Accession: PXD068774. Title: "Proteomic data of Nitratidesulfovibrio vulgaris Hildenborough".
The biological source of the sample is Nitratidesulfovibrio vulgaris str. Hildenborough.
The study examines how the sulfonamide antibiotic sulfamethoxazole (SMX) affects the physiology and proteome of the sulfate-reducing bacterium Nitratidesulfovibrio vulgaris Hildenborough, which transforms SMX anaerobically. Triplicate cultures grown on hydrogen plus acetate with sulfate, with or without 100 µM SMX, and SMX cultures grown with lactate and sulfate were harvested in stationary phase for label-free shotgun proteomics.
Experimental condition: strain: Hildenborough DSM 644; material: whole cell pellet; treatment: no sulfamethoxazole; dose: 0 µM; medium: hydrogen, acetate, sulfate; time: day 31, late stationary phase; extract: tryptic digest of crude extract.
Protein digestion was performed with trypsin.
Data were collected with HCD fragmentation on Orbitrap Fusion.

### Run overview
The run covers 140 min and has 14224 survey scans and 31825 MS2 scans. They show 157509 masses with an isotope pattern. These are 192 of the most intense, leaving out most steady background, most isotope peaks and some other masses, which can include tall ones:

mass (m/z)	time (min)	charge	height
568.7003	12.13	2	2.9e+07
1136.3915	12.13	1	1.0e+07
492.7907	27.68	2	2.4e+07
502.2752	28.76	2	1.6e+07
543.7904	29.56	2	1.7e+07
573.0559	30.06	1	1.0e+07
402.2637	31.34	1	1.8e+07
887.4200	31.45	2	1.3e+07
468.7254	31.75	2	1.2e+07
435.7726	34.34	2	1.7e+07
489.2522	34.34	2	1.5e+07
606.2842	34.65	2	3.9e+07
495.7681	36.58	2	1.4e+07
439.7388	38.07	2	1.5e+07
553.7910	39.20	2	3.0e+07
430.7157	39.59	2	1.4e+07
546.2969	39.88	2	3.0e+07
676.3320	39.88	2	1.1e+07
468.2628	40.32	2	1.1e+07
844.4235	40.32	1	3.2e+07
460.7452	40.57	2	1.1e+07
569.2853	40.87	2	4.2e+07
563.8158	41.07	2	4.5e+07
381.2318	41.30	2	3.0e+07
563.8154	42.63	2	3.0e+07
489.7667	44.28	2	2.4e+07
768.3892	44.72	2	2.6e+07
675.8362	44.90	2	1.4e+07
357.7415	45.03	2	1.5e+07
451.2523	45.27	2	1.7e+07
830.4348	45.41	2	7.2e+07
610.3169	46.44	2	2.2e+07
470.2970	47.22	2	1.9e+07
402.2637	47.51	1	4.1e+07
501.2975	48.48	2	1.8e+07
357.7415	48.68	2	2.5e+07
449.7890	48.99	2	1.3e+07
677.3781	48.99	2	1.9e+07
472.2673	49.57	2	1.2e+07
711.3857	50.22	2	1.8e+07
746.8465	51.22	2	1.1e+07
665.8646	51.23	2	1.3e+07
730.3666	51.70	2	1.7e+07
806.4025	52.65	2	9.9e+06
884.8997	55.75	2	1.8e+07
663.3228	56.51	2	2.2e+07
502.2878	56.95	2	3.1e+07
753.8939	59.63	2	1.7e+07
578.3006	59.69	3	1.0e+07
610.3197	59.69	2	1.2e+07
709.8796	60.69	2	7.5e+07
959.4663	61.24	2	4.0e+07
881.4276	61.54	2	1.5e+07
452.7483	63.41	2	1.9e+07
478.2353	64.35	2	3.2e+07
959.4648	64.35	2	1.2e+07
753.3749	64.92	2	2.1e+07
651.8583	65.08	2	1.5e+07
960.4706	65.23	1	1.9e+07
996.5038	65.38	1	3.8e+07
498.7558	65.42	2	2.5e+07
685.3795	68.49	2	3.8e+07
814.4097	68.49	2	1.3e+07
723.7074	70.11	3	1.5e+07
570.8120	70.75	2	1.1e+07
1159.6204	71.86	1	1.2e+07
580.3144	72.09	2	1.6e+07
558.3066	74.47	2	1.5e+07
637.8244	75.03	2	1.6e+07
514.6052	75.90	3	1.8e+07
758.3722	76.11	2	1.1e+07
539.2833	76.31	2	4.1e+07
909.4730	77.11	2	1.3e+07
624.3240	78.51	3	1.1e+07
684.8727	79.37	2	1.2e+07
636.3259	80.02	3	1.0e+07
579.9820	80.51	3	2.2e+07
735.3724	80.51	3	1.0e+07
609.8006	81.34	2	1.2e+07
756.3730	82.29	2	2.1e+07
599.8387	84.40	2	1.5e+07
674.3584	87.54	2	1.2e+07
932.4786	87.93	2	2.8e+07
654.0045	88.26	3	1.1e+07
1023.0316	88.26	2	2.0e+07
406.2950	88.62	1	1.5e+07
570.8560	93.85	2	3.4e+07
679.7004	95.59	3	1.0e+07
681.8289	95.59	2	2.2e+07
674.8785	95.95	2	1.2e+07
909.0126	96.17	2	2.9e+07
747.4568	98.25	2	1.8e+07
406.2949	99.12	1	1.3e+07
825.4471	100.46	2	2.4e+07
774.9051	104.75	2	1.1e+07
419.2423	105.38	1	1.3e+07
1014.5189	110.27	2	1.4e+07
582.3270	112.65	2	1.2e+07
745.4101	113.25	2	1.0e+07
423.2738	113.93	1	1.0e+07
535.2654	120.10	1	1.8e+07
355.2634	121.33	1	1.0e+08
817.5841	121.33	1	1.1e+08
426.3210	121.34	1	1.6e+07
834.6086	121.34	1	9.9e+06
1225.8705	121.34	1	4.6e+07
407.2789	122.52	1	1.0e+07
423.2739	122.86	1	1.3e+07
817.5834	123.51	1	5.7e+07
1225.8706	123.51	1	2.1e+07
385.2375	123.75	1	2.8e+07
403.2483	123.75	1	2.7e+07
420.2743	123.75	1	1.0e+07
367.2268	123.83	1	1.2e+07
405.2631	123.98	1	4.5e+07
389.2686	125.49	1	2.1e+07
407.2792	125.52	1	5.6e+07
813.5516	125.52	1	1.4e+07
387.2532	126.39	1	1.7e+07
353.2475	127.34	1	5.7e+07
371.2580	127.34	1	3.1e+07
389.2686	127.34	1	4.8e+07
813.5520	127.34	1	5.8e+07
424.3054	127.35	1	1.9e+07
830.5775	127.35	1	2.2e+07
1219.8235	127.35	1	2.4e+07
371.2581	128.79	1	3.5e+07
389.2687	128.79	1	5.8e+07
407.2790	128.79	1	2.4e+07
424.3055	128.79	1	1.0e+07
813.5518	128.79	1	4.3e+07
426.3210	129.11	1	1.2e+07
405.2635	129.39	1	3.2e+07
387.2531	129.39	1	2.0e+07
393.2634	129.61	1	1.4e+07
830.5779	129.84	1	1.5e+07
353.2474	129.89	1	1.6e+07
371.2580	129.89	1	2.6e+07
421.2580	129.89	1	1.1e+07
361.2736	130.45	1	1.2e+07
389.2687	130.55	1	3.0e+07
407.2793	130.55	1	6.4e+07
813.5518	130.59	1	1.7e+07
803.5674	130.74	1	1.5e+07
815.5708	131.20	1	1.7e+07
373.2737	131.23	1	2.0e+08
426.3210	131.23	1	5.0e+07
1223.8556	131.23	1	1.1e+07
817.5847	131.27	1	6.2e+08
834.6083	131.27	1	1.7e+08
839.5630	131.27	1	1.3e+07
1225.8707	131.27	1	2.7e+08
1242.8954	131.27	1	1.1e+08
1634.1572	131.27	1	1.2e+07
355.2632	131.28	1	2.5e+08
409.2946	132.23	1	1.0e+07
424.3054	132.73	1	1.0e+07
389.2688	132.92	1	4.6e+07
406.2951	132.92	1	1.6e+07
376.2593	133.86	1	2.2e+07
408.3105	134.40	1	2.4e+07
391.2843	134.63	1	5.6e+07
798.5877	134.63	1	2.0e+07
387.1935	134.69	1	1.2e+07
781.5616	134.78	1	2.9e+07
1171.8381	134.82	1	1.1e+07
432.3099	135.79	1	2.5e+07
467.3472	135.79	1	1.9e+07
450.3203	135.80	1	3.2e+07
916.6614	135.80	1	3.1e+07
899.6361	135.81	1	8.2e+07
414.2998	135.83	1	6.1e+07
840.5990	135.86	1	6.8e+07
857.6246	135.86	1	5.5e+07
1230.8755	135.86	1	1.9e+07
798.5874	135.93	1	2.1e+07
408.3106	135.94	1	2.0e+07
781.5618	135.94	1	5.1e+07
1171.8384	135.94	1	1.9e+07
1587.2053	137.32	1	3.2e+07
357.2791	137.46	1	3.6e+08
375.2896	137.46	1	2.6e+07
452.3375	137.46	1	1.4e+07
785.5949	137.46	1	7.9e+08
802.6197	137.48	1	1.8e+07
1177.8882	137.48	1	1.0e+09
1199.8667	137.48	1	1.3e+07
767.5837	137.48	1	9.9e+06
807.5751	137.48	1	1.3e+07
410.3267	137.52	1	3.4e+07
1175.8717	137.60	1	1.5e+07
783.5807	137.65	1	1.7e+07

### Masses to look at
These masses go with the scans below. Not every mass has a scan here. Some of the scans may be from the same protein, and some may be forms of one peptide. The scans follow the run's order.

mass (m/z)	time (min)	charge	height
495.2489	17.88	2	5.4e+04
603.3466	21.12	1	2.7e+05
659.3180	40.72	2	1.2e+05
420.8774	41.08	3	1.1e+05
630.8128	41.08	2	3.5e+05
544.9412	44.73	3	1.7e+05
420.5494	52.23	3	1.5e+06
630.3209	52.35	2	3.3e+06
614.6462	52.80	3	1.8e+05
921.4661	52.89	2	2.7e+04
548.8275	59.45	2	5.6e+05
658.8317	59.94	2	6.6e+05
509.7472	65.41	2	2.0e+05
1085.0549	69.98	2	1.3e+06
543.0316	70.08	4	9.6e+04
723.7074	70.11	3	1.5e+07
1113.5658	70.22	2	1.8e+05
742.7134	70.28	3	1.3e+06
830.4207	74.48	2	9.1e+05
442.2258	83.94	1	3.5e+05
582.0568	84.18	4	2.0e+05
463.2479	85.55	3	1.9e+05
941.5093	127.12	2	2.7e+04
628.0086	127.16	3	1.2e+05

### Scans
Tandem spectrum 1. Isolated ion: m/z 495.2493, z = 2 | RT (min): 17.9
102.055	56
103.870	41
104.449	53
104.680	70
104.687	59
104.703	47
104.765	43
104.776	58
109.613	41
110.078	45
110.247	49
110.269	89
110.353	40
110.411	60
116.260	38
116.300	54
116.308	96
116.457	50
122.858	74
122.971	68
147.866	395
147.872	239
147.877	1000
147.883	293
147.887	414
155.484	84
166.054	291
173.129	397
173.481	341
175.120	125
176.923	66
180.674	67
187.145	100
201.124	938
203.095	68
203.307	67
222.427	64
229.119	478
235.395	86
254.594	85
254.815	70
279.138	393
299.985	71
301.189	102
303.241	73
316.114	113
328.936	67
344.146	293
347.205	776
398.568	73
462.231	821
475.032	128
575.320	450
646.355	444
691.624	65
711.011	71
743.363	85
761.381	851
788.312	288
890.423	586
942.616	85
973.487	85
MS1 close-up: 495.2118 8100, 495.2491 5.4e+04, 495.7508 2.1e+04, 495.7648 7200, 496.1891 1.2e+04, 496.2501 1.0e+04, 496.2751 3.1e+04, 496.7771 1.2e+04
Annotated peaks: 175.12 y_1; 347.21 y_3; 462.23 y_4; 575.32 y_5; 646.36 y_6; 761.38 y_7; 890.42 y_8; 229.12 b_2; 344.15 b_3; 201.12 a_2; 316.11 int EDA; 102.06 imm. E
Candidates, best first:
  VEDALN[Deamidated]ATR: 99%

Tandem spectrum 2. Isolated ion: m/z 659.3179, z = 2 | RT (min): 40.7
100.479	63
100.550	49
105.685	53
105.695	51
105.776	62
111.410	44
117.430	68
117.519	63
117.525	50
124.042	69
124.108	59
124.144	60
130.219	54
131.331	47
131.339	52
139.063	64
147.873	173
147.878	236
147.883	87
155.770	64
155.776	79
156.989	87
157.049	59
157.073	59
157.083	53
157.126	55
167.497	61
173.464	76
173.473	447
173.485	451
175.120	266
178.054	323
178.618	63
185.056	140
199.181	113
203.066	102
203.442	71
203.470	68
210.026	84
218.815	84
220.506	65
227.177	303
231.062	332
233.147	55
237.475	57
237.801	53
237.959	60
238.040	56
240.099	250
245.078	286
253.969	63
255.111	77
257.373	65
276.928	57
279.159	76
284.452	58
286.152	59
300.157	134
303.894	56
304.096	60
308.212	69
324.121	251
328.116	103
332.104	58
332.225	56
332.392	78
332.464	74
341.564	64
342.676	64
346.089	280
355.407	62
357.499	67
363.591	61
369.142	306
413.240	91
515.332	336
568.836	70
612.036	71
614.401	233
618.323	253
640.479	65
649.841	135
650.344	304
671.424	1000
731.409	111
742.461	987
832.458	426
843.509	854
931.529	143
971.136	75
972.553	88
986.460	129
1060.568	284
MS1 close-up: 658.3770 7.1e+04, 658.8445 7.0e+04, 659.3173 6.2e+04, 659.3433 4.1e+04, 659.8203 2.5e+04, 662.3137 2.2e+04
Annotated peaks: 175.12 y_1; 515.33 y_4; 614.40 y_5; 671.42 y_6; 742.46 y_7; 843.51 y_8; 972.55 y_9; 231.06 b_2; 346.09 b_3; 203.07 a_2
Candidates, best first:
  DDDETAGVNIIR: 99%

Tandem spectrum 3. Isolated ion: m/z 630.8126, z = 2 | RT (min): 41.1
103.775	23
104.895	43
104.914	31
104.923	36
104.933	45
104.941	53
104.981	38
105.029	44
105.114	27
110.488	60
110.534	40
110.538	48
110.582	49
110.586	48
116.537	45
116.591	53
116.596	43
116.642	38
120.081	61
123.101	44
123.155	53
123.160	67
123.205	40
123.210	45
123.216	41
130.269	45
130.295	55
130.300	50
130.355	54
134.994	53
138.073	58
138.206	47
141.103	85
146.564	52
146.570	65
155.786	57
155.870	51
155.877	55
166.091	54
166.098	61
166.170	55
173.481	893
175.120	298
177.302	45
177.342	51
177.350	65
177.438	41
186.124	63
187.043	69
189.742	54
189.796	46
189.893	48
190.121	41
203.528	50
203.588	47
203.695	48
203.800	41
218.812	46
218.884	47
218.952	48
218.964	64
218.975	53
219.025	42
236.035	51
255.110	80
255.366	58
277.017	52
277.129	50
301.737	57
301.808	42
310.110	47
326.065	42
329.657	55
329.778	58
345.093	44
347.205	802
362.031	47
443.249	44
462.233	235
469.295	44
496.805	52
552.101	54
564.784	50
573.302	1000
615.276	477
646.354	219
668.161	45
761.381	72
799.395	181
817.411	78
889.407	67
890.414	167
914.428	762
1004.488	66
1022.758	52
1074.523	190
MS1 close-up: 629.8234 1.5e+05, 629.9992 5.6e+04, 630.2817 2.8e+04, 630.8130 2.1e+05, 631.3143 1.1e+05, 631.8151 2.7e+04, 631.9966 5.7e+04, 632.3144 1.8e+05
Against scan 1, this peptide measures about 271.13 Da heavier. The peaks in common include that scan's y_1, y_3, y_4, y_6 and y_7. Moved by the same mass: scan 1's b_3 to 615.28 (b_5 here).
Annotated peaks: 175.12 y_1; 347.21 y_3; 462.23 y_4; 646.35 y_6; 761.38 y_7; 573.30 y_10^2; 615.28 b_5; 799.40 b_7; 914.43 b_8; 564.78 y_10-NH3^2; 255.11 b_2-NH3
Candidates, best first:
  DRVEDALN[Deamidated]ATR: 99%

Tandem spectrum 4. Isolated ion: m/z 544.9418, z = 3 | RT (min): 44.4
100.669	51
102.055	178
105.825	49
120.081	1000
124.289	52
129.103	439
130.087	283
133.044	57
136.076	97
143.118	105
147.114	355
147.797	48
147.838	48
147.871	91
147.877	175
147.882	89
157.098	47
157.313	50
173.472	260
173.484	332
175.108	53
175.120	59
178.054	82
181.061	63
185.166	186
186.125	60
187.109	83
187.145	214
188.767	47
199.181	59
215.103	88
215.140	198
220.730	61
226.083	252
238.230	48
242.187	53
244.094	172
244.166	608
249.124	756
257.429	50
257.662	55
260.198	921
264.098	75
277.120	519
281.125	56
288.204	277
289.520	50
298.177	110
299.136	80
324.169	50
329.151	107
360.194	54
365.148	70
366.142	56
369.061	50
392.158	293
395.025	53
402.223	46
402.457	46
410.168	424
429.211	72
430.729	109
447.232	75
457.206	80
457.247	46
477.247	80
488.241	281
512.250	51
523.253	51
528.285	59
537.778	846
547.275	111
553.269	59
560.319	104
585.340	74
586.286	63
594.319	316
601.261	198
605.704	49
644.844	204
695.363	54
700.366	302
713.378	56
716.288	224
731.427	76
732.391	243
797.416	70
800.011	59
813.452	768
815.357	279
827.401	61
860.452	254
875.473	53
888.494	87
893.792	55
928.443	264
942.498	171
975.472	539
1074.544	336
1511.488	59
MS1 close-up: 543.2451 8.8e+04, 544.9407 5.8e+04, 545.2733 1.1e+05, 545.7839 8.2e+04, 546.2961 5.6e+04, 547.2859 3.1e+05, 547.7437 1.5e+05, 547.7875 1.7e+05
Annotated peaks: 147.11 y_1; 260.20 y_2; 547.28 y_5; 732.39 y_7; 402.22 y_8^2; 860.45 y_9; 430.73 y_9^2; 975.47 y_10; 488.24 y_10^2; 1074.54 y_11; 537.78 y_11^2; 594.32 y_12^2; 644.84 y_13^2; 695.36 y_14^2; 244.09 b_2; 129.10 y_1-H2O; 130.09 y_1-NH3; 242.19 y_2-H2O; 226.08 b_2-H2O; 102.06 a_1
Candidates, best first:
  ENTTIVDGAGKGDDIK: 99%

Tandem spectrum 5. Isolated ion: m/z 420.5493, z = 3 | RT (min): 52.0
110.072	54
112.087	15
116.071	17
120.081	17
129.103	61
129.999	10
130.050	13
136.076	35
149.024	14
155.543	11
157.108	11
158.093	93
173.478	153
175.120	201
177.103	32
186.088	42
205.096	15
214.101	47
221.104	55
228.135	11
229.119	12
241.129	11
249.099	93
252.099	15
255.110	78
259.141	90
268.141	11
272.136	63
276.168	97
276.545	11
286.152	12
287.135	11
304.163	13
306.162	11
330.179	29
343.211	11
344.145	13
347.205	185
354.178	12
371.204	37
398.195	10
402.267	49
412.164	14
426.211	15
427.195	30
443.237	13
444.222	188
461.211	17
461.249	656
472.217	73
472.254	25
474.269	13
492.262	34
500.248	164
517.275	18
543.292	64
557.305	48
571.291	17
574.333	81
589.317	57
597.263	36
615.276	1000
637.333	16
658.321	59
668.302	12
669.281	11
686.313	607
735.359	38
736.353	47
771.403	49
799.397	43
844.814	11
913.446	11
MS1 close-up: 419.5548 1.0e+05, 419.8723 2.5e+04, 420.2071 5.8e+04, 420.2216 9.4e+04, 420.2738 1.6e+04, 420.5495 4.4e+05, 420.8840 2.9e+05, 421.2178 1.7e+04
Compared with scan 3, this peptide measures about 0.98 Da lighter. Shared peaks include scan 3's b_5, b_7, y_1 and y_3. Moved by the same mass: scan 3's b_8 to 913.45, y_4 to 461.25.
Annotated peaks: 175.12 y_1; 276.17 y_2; 347.21 y_3; 461.25 y_4; 574.33 y_5; 272.14 b_2; 371.20 b_3; 500.25 b_4; 615.28 b_5; 686.31 b_6; 799.40 b_7; 913.45 b_8; 157.11 y_1-H2O; 158.09 y_1-NH3; 259.14 y_2-NH3; 330.18 y_3-NH3; 443.24 y_4-H2O; 444.22 y_4-NH3; 557.31 y_5-NH3; 255.11 b_2-NH3; 354.18 b_3-NH3; 177.10 b_3-H2O^2; 597.26 b_5-H2O; 668.30 b_6-H2O; 669.28 b_6-NH3; 343.21 a_3; 472.25 a_4; 658.32 a_6; 771.40 a_7; 186.09 int NA; 228.14 int LN; 229.12 int VE; 287.14 int NAT; 344.15 int VED; 112.09 imm. R-NH3
Candidates, best first:
  DRVEDALNATR: 99%

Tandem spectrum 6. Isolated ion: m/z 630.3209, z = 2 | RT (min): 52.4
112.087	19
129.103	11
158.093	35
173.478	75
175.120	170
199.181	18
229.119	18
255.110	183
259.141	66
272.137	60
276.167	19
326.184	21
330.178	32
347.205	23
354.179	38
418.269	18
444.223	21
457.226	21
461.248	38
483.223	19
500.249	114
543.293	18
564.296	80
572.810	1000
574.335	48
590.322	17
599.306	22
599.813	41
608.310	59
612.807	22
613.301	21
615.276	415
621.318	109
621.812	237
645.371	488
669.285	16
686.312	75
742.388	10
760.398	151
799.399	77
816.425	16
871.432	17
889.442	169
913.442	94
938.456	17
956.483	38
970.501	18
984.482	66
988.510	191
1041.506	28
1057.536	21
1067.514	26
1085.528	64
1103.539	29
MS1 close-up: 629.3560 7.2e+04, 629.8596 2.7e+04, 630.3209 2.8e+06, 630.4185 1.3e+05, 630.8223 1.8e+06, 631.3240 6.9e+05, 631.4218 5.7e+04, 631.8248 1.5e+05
The same neutral mass as scan 5, at another charge and at about the same time. The peaks in common include scan 5's b_6, b_7, b_8, y_1, y_2, y_3, y_4 and y_5.
Annotated peaks: 175.12 y_1; 276.17 y_2; 347.21 y_3; 461.25 y_4; 574.34 y_5; 645.37 y_6; 760.40 y_7; 889.44 y_8; 988.51 y_9; 572.81 y_10^2; 272.14 b_2; 500.25 b_4; 615.28 b_5; 686.31 b_6; 799.40 b_7; 913.44 b_8; 457.23 b_8^2; 984.48 b_9; 1085.53 b_10; 158.09 y_1-NH3; 259.14 y_2-NH3; 330.18 y_3-NH3; 444.22 y_4-NH3; 742.39 y_7-H2O; 871.43 y_8-H2O; 970.50 y_9-H2O; 564.30 y_10-NH3^2; 255.11 b_2-NH3; 354.18 b_3-NH3; 483.22 b_4-NH3; 669.29 b_6-NH3; 1067.51 b_10-H2O; 956.48 a_9; 1057.54 a_10; 621.32 prec-H2O^2; 621.81 prec-NH3^2; 229.12 int VE; 112.09 imm. R-NH3
Candidates, best first:
  DRVEDALNATR: 99%

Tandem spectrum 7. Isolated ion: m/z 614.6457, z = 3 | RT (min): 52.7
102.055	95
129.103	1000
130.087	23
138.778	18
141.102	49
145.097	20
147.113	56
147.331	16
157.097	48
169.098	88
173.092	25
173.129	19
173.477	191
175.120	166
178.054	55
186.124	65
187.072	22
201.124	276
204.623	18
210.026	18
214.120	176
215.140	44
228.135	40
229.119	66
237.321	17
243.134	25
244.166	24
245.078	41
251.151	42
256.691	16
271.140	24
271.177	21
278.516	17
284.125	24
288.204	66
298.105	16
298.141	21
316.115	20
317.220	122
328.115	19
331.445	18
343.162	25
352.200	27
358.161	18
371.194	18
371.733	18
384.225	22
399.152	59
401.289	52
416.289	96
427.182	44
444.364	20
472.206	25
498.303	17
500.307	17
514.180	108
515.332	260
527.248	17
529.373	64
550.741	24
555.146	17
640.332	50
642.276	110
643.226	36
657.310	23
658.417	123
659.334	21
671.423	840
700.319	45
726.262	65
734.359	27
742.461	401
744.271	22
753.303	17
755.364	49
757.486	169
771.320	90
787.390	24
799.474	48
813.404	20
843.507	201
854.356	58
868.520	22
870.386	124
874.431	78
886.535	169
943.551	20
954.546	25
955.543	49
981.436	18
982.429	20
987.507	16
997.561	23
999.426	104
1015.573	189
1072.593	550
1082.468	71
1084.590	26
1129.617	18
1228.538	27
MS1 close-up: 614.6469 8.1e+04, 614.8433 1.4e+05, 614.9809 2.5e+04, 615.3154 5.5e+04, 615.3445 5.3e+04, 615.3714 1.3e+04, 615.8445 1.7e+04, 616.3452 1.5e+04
Against scan 2, this peptide measures about 524.29 Da heavier. The peaks in common include scan 2's y_1, y_4, y_6, y_7 and y_8. Moved by the same mass: scan 2's b_2 to 755.36 (b_7 here), b_3 to 870.39 (b_8 here).
Annotated peaks: 175.12 y_1; 288.20 y_2; 401.29 y_3; 515.33 y_4; 671.42 y_6; 742.46 y_7; 371.73 y_7^2; 843.51 y_8; 229.12 b_2; 640.33 b_6; 755.36 b_7; 870.39 b_8; 999.43 b_9; 550.74 b_10^2; 1228.54 b_12; 271.18 y_2-NH3; 498.30 y_4-NH3; 954.55 y_9-H2O; 734.36 y_14-H2O^2; 427.18 b_8-NH3^2; 1082.47 b_10-H2O; 201.12 a_2; 228.14 int AGV; 271.14 int GVN; 284.13 int PAD; 384.23 int GVNI; 399.15 int PADD; 514.18 int PADDD; 643.23 int PADDDE; 102.06 imm. E
Candidates, best first:
  DIKPADDDETAGVNIIR: 99%

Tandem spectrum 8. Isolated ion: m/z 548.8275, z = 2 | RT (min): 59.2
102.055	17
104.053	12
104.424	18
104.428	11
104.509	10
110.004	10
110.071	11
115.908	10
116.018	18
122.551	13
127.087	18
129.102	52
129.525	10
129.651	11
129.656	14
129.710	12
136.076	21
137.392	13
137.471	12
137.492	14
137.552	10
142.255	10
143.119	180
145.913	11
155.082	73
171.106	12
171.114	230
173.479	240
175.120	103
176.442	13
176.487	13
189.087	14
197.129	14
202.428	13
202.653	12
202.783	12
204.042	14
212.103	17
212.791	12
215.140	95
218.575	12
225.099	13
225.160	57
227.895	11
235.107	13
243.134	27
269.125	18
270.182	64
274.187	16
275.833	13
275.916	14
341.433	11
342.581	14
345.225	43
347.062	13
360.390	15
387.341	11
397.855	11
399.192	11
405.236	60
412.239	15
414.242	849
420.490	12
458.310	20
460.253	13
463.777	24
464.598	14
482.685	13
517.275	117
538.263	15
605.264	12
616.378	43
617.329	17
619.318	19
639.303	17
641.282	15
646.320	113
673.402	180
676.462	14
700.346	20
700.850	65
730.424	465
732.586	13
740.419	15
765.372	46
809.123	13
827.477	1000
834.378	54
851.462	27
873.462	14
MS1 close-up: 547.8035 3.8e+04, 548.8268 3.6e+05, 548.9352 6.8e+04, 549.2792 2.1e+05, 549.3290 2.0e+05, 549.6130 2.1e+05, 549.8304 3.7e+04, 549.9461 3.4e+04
Annotated peaks: 175.12 y_1; 274.19 y_2; 458.31 y_4; 616.38 y_6; 673.40 y_7; 730.42 y_8; 827.48 y_9; 414.24 y_9^2; 463.78 y_10^2; 171.11 b_2; 270.18 b_3; 405.24 y_9-H2O^2; 143.12 a_2; 127.09 int PG-CO; 155.08 int PG; 197.13 int VP; 212.10 int PGG; 269.13 int PGGG
Candidates, best first:
  GIVPGGGTALVR: 98%

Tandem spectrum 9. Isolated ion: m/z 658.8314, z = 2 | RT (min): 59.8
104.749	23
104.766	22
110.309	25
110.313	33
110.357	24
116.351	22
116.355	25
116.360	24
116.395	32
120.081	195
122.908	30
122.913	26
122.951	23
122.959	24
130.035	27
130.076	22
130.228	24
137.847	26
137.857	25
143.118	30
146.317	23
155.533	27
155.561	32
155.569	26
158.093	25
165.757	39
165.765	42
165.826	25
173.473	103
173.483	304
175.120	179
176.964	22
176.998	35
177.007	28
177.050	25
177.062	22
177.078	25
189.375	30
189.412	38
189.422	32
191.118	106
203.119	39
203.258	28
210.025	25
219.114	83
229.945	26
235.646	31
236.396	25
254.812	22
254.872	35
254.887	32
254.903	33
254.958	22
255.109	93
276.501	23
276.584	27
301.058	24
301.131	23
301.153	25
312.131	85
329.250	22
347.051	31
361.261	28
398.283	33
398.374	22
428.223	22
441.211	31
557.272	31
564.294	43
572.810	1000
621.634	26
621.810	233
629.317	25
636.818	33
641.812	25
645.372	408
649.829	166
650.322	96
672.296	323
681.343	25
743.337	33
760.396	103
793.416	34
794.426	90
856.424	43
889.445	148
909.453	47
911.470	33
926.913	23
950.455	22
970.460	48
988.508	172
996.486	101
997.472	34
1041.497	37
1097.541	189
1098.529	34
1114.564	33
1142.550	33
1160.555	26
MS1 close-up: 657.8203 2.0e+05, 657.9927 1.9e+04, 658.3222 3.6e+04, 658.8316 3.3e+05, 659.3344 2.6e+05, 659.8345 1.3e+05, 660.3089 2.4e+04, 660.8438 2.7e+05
Annotated peaks: 175.12 y_1; 645.37 y_6; 760.40 y_7; 889.45 y_8; 988.51 y_9; 572.81 y_10^2; 428.22 b_3; 557.27 b_4; 672.30 b_5; 743.34 b_6; 856.42 b_7; 970.46 b_8; 1041.50 b_9; 1142.55 b_10; 158.09 y_1-NH3; 564.29 y_10-NH3^2; 312.13 b_2-NH3; 649.83 prec-H2O^2; 650.32 prec-NH3^2
Candidates, best first:
  D[Carbamidomethyl]RVEDALNATR: 50%
  [Carbamidomethyl]-DRVEDALNATR: 40%
These differ only in where the modification sits.

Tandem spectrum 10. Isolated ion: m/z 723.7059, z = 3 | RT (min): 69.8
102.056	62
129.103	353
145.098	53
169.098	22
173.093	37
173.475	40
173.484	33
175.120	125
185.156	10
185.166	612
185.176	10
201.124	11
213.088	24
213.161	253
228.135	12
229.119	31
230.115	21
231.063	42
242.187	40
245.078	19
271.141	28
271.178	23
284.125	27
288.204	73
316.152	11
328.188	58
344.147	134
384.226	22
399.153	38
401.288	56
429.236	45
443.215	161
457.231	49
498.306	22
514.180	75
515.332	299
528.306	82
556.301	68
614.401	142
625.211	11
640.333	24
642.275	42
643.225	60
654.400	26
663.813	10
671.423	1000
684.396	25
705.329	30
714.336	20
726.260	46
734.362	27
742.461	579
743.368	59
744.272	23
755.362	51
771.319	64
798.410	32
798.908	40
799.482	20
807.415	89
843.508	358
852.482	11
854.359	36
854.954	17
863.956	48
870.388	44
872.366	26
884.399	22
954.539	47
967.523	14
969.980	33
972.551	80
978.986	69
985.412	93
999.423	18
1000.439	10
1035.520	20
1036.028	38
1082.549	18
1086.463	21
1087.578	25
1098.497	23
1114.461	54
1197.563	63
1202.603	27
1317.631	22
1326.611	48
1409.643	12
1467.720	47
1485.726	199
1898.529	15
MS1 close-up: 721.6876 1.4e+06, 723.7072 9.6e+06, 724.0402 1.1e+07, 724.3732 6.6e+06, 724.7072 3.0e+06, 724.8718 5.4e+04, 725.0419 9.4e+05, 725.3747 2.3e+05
Against scan 7, the neutral mass is about 327.18 Da heavier. The peaks in common include scan 7's y_1, y_2, y_3, y_4, y_6, y_7 and y_8. Moved by the same mass, divided by the ion's charge: that scan's b_2 to 556.30 (b_5 here), b_7 to 1082.55 (b_10 here), b_8 to 1197.56 (b_11 here), b_9 to 1326.61 (b_12 here), b_10^2 to 714.34 (b_13^2 here).
Annotated peaks: 175.12 y_1; 288.20 y_2; 401.29 y_3; 515.33 y_4; 614.40 y_5; 671.42 y_6; 742.46 y_7; 843.51 y_8; 972.55 y_9; 1087.58 y_10; 1202.60 y_11; 1317.63 y_12; 1485.73 y_14; 743.37 y_14^2; 807.42 y_15^2; 863.96 y_16^2; 978.99 y_18^2; 1035.52 y_19^2; 213.16 b_2; 328.19 b_3; 443.22 b_4; 556.30 b_5; 684.40 b_6; 852.48 b_8; 1082.55 b_10; 1197.56 b_11; 1326.61 b_12; 663.81 b_12^2; 714.34 b_13^2; 271.18 y_2-NH3; 498.31 y_4-NH3; 654.40 y_6-NH3; 954.54 y_9-H2O; 1467.72 y_14-H2O; 734.36 y_14-H2O^2; 798.41 y_15-H2O^2; 854.95 y_16-H2O^2; 969.98 y_18-H2O^2; 1409.64 b_13-H2O; 705.33 b_13-H2O^2; 185.17 a_2; 528.31 a_5; 145.10 int TA-CO; 169.10 int PA; 173.09 int TA; 201.12 int LD-CO; 228.14 int NI; 229.12 int LD; 230.12 int TAG; 231.06 int DD; 242.19 int IK; 245.08 int DE; 271.14 int GVN; 284.13 int PAD; 344.15 int LDD; 384.23 int GVNI; 399.15 int PADD; 457.23 int LDDI; 514.18 int PADDD; 643.23 int PADDDE; 102.06 imm. E; 798.91 y_15-H2O^2 13C; 1036.03 y_19^2 13C
Candidates, best first:
  VLDDIKPADDDETAGVNIIR: 99%

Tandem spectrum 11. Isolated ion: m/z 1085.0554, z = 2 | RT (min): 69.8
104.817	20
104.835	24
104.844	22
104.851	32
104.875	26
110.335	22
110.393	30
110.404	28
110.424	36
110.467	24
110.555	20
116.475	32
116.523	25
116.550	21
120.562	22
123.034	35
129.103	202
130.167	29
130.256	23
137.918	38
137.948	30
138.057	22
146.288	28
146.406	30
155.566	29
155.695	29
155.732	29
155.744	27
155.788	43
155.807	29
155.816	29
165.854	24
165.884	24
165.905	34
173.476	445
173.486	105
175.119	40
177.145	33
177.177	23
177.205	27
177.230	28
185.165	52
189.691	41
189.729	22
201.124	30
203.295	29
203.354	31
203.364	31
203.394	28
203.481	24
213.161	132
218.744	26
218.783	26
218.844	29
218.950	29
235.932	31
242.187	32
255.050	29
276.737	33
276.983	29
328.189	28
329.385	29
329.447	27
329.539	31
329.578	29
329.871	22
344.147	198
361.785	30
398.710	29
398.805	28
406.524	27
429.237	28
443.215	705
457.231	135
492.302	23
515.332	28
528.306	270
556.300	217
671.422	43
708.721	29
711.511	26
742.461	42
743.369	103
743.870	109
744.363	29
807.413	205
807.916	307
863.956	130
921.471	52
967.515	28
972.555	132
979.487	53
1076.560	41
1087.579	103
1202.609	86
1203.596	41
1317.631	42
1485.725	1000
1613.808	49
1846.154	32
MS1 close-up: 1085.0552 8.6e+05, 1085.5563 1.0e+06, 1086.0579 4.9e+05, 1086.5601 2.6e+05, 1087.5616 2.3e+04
The same neutral mass as scan 10, in a different charge state and at about the same time. The peaks in common include scan 10's y_9, y_10, y_11, y_12, y_14, y_14^2, y_15^2 and y_16^2.
Annotated peaks: 175.12 y_1; 515.33 y_4; 671.42 y_6; 742.46 y_7; 972.56 y_9; 1087.58 y_10; 1202.61 y_11; 1317.63 y_12; 1485.73 y_14; 743.37 y_14^2; 1613.81 y_15; 807.41 y_15^2; 863.96 y_16^2; 921.47 y_17^2; 213.16 b_2; 328.19 b_3; 443.22 b_4; 556.30 b_5; 967.52 b_9; 185.17 a_2; 528.31 a_5; 242.19 int IK; 344.15 int LDD; 457.23 int LDDI; 743.87 y_14^2 13C; 807.92 y_15^2 13C
Candidates, best first:
  VLDDIKPADDDETAGVNIIR: 99%

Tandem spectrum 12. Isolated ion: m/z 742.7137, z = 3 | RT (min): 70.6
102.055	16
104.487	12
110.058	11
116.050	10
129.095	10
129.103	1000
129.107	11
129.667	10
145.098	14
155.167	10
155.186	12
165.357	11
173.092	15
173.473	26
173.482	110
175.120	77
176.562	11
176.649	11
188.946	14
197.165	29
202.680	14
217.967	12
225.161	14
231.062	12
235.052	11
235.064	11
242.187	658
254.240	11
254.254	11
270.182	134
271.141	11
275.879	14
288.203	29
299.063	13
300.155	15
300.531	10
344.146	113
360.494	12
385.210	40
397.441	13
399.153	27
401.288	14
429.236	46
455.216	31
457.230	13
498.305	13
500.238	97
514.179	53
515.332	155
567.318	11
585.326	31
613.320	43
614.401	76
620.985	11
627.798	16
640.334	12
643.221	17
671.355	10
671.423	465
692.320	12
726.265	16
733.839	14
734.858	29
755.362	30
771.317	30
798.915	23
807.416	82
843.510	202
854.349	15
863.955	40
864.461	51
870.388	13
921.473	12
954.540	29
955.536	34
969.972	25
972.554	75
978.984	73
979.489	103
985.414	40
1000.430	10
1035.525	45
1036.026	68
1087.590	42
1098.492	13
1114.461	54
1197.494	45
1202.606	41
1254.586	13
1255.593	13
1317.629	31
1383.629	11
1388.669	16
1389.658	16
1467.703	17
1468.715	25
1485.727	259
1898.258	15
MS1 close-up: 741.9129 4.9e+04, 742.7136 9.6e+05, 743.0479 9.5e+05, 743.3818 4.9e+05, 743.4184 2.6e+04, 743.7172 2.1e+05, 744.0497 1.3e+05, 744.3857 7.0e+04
Compared with scan 11, the neutral mass is about 57.02 Da heavier. Recurring here: that scan's y_6, y_9, y_11, y_12, y_14, y_15^2, y_16^2 and y_17^2. Moved by the same mass: that scan's b_2 to 270.18, b_3 to 385.21, b_4 to 500.24, b_5 to 613.32.
Annotated peaks: 175.12 y_1; 288.20 y_2; 401.29 y_3; 515.33 y_4; 614.40 y_5; 671.42 y_6; 843.51 y_8; 972.55 y_9; 1202.61 y_11; 1317.63 y_12; 1388.67 y_13; 1485.73 y_14; 807.42 y_15^2; 863.96 y_16^2; 921.47 y_17^2; 978.98 y_18^2; 1035.53 y_19^2; 270.18 b_2; 385.21 b_3; 500.24 b_4; 613.32 b_5; 1254.59 b_11; 627.80 b_11^2; 1383.63 b_12; 692.32 b_12^2; 969.97 b_18^2; 498.31 y_4-NH3; 954.54 y_9-H2O; 1467.70 y_14-H2O; 734.86 y_14-NH3^2; 733.84 b_13-H2O^2; 129.10 a_1; 242.19 a_2; 585.33 a_5; 145.10 int TA-CO; 173.09 int TA; 231.06 int DD; 271.14 int GVN; 344.15 int LDD; 399.15 int PADD; 457.23 int LDDI; 514.18 int PADDD; 643.22 int PADDDE; 102.06 imm. E; 864.46 y_16^2 13C; 955.54 y_9-H2O 13C; 979.49 y_18^2 13C; 1036.03 y_19^2 13C; 1255.59 b_11 13C; 1468.72 y_14-H2O 13C
Candidates, best first:
  [Carbamidomethyl]-VLDDIKPADDDETAGVNIIR: 85%

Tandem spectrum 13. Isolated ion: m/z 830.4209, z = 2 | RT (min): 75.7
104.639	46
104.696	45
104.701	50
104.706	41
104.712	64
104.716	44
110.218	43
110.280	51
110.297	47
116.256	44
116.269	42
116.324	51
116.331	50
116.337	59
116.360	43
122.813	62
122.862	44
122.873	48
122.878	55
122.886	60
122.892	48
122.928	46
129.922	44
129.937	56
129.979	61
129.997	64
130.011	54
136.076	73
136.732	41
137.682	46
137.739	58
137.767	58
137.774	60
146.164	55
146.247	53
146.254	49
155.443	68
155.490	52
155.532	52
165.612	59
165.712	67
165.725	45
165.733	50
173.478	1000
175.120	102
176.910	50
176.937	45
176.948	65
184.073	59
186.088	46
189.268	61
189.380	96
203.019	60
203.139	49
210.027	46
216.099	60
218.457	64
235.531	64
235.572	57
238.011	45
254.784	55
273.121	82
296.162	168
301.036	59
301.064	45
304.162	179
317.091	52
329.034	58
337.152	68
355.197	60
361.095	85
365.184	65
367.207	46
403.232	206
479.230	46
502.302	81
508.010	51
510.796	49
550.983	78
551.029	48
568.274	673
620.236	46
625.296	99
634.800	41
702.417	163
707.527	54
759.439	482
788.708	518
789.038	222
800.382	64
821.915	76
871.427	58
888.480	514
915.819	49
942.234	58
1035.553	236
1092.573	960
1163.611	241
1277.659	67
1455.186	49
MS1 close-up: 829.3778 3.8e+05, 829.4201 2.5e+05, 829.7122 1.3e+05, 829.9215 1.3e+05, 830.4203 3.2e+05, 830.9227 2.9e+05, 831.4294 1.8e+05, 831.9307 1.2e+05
Annotated peaks: 175.12 y_1; 304.16 y_2; 403.23 y_3; 502.30 y_4; 702.42 y_6; 759.44 y_7; 888.48 y_8; 1035.55 y_9; 1092.57 y_10; 1163.61 y_11; 1277.66 y_12; 296.16 b_3; 568.27 b_6; 625.30 b_7; 365.18 b_4-H2O; 479.23 b_5-H2O; 821.92 prec-NH3^2; 186.09 int NA; 273.12 int ASN
Candidates, best first:
  [Gln->pyro-Glu]-QIASNAGFEGSIVVER: 99%

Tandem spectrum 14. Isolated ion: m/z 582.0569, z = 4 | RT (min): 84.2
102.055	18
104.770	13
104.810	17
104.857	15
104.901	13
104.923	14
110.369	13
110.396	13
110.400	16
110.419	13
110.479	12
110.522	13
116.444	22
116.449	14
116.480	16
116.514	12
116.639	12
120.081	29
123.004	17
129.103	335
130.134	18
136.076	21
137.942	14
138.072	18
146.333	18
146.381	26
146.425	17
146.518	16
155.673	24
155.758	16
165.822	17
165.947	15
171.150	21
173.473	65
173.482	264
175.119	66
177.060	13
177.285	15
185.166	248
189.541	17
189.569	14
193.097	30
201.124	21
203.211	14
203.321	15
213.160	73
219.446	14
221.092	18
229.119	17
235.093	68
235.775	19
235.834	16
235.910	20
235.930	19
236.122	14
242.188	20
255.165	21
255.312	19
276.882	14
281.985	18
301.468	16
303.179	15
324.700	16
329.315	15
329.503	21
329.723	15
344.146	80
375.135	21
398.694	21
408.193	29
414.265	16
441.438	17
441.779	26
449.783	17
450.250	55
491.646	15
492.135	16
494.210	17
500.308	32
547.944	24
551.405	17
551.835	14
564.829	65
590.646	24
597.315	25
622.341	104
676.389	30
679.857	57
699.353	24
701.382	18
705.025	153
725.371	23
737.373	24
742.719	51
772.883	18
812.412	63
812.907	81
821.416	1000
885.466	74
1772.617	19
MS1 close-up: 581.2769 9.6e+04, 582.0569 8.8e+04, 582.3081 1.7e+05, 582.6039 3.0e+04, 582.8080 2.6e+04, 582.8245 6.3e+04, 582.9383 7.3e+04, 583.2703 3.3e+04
Against scan 11, this peptide measures about 156.10 Da heavier. The peaks in common include that scan's b_2 and y_1. Moved by the same mass, divided by the ion's charge: that scan's y_14^2 to 821.42 (y_15^2 here), y_15^2 to 885.47 (y_16^2 here).
Annotated peaks: 175.12 y_1; 414.27 y_7^2; 449.78 y_8^2; 500.31 y_9^2; 564.83 y_10^2; 622.34 y_11^2; 679.86 y_12^2; 737.37 y_13^2; 772.88 y_14^2; 821.42 y_15^2; 547.94 y_15^3; 885.47 y_16^2; 590.65 y_16^3; 705.03 y_19^3; 742.72 y_20^3; 213.16 b_2; 812.41 y_15-H2O^2; 812.91 y_15-NH3^2; 185.17 a_2; 201.12 int LD-CO; 229.12 int LD; 242.19 int IK; 344.15 int LDD; 102.06 imm. E
Candidates, best first:
  VLDDIKPADDDETAGVNIIRR: 99%
Probable co-eluting peptide: MENFIEEQQFFAGR (3+, m/z 582.60): 303.18 y_3; 375.14 b_3; 450.25 y_4; 597.32 y_5; 725.37 y_6

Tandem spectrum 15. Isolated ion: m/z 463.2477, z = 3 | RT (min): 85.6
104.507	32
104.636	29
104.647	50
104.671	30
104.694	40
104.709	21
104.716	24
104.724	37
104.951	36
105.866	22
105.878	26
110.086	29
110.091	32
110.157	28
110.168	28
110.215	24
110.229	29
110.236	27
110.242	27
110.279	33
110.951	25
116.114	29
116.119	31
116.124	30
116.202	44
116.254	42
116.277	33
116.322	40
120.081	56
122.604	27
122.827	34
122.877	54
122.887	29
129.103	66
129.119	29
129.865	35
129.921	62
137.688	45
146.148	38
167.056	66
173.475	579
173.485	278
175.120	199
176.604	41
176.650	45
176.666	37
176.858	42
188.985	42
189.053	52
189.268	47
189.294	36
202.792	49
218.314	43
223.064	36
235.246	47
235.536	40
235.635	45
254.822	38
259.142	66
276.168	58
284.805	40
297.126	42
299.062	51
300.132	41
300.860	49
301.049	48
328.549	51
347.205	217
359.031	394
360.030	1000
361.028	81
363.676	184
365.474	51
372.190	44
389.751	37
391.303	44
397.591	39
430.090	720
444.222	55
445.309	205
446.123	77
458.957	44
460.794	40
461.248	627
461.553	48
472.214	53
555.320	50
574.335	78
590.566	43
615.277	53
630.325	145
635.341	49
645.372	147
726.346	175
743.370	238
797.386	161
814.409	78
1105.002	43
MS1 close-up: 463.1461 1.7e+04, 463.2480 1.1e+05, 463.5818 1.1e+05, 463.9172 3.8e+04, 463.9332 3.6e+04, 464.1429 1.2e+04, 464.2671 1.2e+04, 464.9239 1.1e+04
Relative to scan 6, this peptide measures about 128.09 Da heavier. The peaks in common include that scan's y_1, y_2, y_3, y_4, y_5 and y_6. Moved by the same mass: scan 6's b_5 to 743.37 (b_6 here), b_6 to 814.41 (b_7 here).
Annotated peaks: 175.12 y_1; 276.17 y_2; 347.21 y_3; 461.25 y_4; 574.34 y_5; 645.37 y_6; 630.33 y_11^2; 743.37 b_6; 372.19 b_6^2; 814.41 b_7; 259.14 y_2-NH3; 444.22 y_4-NH3; 726.35 b_6-NH3; 363.68 b_6-NH3^2; 797.39 b_7-NH3
Candidates, best first:
  KDRVEDALNATR: 99%

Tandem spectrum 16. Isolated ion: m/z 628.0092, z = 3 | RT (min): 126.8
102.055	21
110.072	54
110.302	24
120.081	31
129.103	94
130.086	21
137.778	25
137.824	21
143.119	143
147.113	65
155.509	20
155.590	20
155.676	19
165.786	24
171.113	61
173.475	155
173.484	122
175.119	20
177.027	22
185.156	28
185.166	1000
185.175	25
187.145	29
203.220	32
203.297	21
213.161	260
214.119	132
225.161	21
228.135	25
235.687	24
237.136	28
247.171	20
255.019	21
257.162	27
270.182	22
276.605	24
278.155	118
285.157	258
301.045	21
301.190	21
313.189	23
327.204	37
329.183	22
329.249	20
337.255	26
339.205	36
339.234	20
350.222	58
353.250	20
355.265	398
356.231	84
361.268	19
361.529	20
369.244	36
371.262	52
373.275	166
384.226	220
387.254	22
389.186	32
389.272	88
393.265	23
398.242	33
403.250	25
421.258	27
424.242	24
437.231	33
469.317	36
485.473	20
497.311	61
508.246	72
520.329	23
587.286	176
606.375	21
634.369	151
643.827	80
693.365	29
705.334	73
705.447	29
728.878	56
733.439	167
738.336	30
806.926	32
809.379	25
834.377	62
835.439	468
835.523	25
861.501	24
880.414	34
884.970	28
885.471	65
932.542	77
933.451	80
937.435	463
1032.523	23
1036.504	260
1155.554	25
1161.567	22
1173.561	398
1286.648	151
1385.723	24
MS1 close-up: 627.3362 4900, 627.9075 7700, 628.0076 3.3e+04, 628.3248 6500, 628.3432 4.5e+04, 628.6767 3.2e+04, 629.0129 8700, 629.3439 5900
Annotated peaks: 147.11 y_1; 278.16 y_2; 508.25 y_4; 738.34 y_6; 809.38 y_7; 880.41 y_8; 937.44 y_9; 1036.50 y_10; 1173.56 y_11; 587.29 y_11^2; 1286.65 y_12; 643.83 y_12^2; 1385.72 y_13; 693.37 y_13^2; 728.88 y_14^2; 806.93 y_16^2; 835.44 y_17^2; 884.97 y_18^2; 213.16 b_2; 270.18 b_3; 327.20 b_4; 497.31 b_6; 129.10 y_1-H2O; 130.09 y_1-NH3; 389.19 y_3-H2O; 1155.55 y_11-H2O; 185.17 a_2; 469.32 a_6; 143.12 int VA-CO; 171.11 int VA; 214.12 int VGG; 228.14 int GVA; 237.14 int HV; 285.16 int GGVA; 313.19 int VGGV; 350.22 int VIH; 421.26 int AVIH; 102.06 imm. E; 110.07 imm. H
Candidates, best first:
  LVGGVAVIHVGAATETEMK: 99%

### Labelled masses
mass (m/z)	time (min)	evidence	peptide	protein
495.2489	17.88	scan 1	VEDALN[Deamidated]ATR	groEL
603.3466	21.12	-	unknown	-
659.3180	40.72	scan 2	DDDETAGVNIIR	groEL
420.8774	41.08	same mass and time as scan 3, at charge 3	DRVEDALN[Deamidated]ATR	groEL
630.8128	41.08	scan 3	DRVEDALN[Deamidated]ATR	groEL
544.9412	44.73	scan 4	ENTTIVDGAGKGDDIK	groEL
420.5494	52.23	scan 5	DRVEDALNATR	groEL
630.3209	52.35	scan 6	DRVEDALNATR	groEL
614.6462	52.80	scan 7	DIKPADDDETAGVNIIR	groEL
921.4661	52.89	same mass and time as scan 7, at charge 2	DIKPADDDETAGVNIIR	groEL
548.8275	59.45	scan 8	GIVPGGGTALVR	groEL
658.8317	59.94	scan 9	D[Carbamidomethyl]RVEDALNATR (site uncertain)	groEL
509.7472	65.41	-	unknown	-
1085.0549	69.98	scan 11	VLDDIKPADDDETAGVNIIR	groEL
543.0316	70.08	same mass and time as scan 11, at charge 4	VLDDIKPADDDETAGVNIIR	groEL
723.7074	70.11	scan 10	VLDDIKPADDDETAGVNIIR	groEL
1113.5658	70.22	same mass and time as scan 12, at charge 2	[Carbamidomethyl]-VLDDIKPADDDETAGVNIIR	groEL
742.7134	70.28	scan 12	[Carbamidomethyl]-VLDDIKPADDDETAGVNIIR	groEL
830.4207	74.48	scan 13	[Gln->pyro-Glu]-QIASNAGFEGSIVVER	groEL
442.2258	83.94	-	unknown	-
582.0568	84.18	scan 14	VLDDIKPADDDETAGVNIIRR	groEL
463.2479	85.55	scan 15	KDRVEDALNATR	groEL
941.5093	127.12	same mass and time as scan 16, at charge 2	LVGGVAVIHVGAATETEMK	groEL
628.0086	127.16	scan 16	LVGGVAVIHVGAATETEMK	groEL

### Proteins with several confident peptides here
- Scans 1, 2, 3, 4, 5, 6, 7, 8, 9, 10, 11, 12, 13, 14, 15 and 16: 11 peptides of Chaperonin GroEL (groEL, Q72AL6). These scans cover residues 328-343, 372-390, 393-404, 410-421, 425-445 and 453-468 of its 547 residues.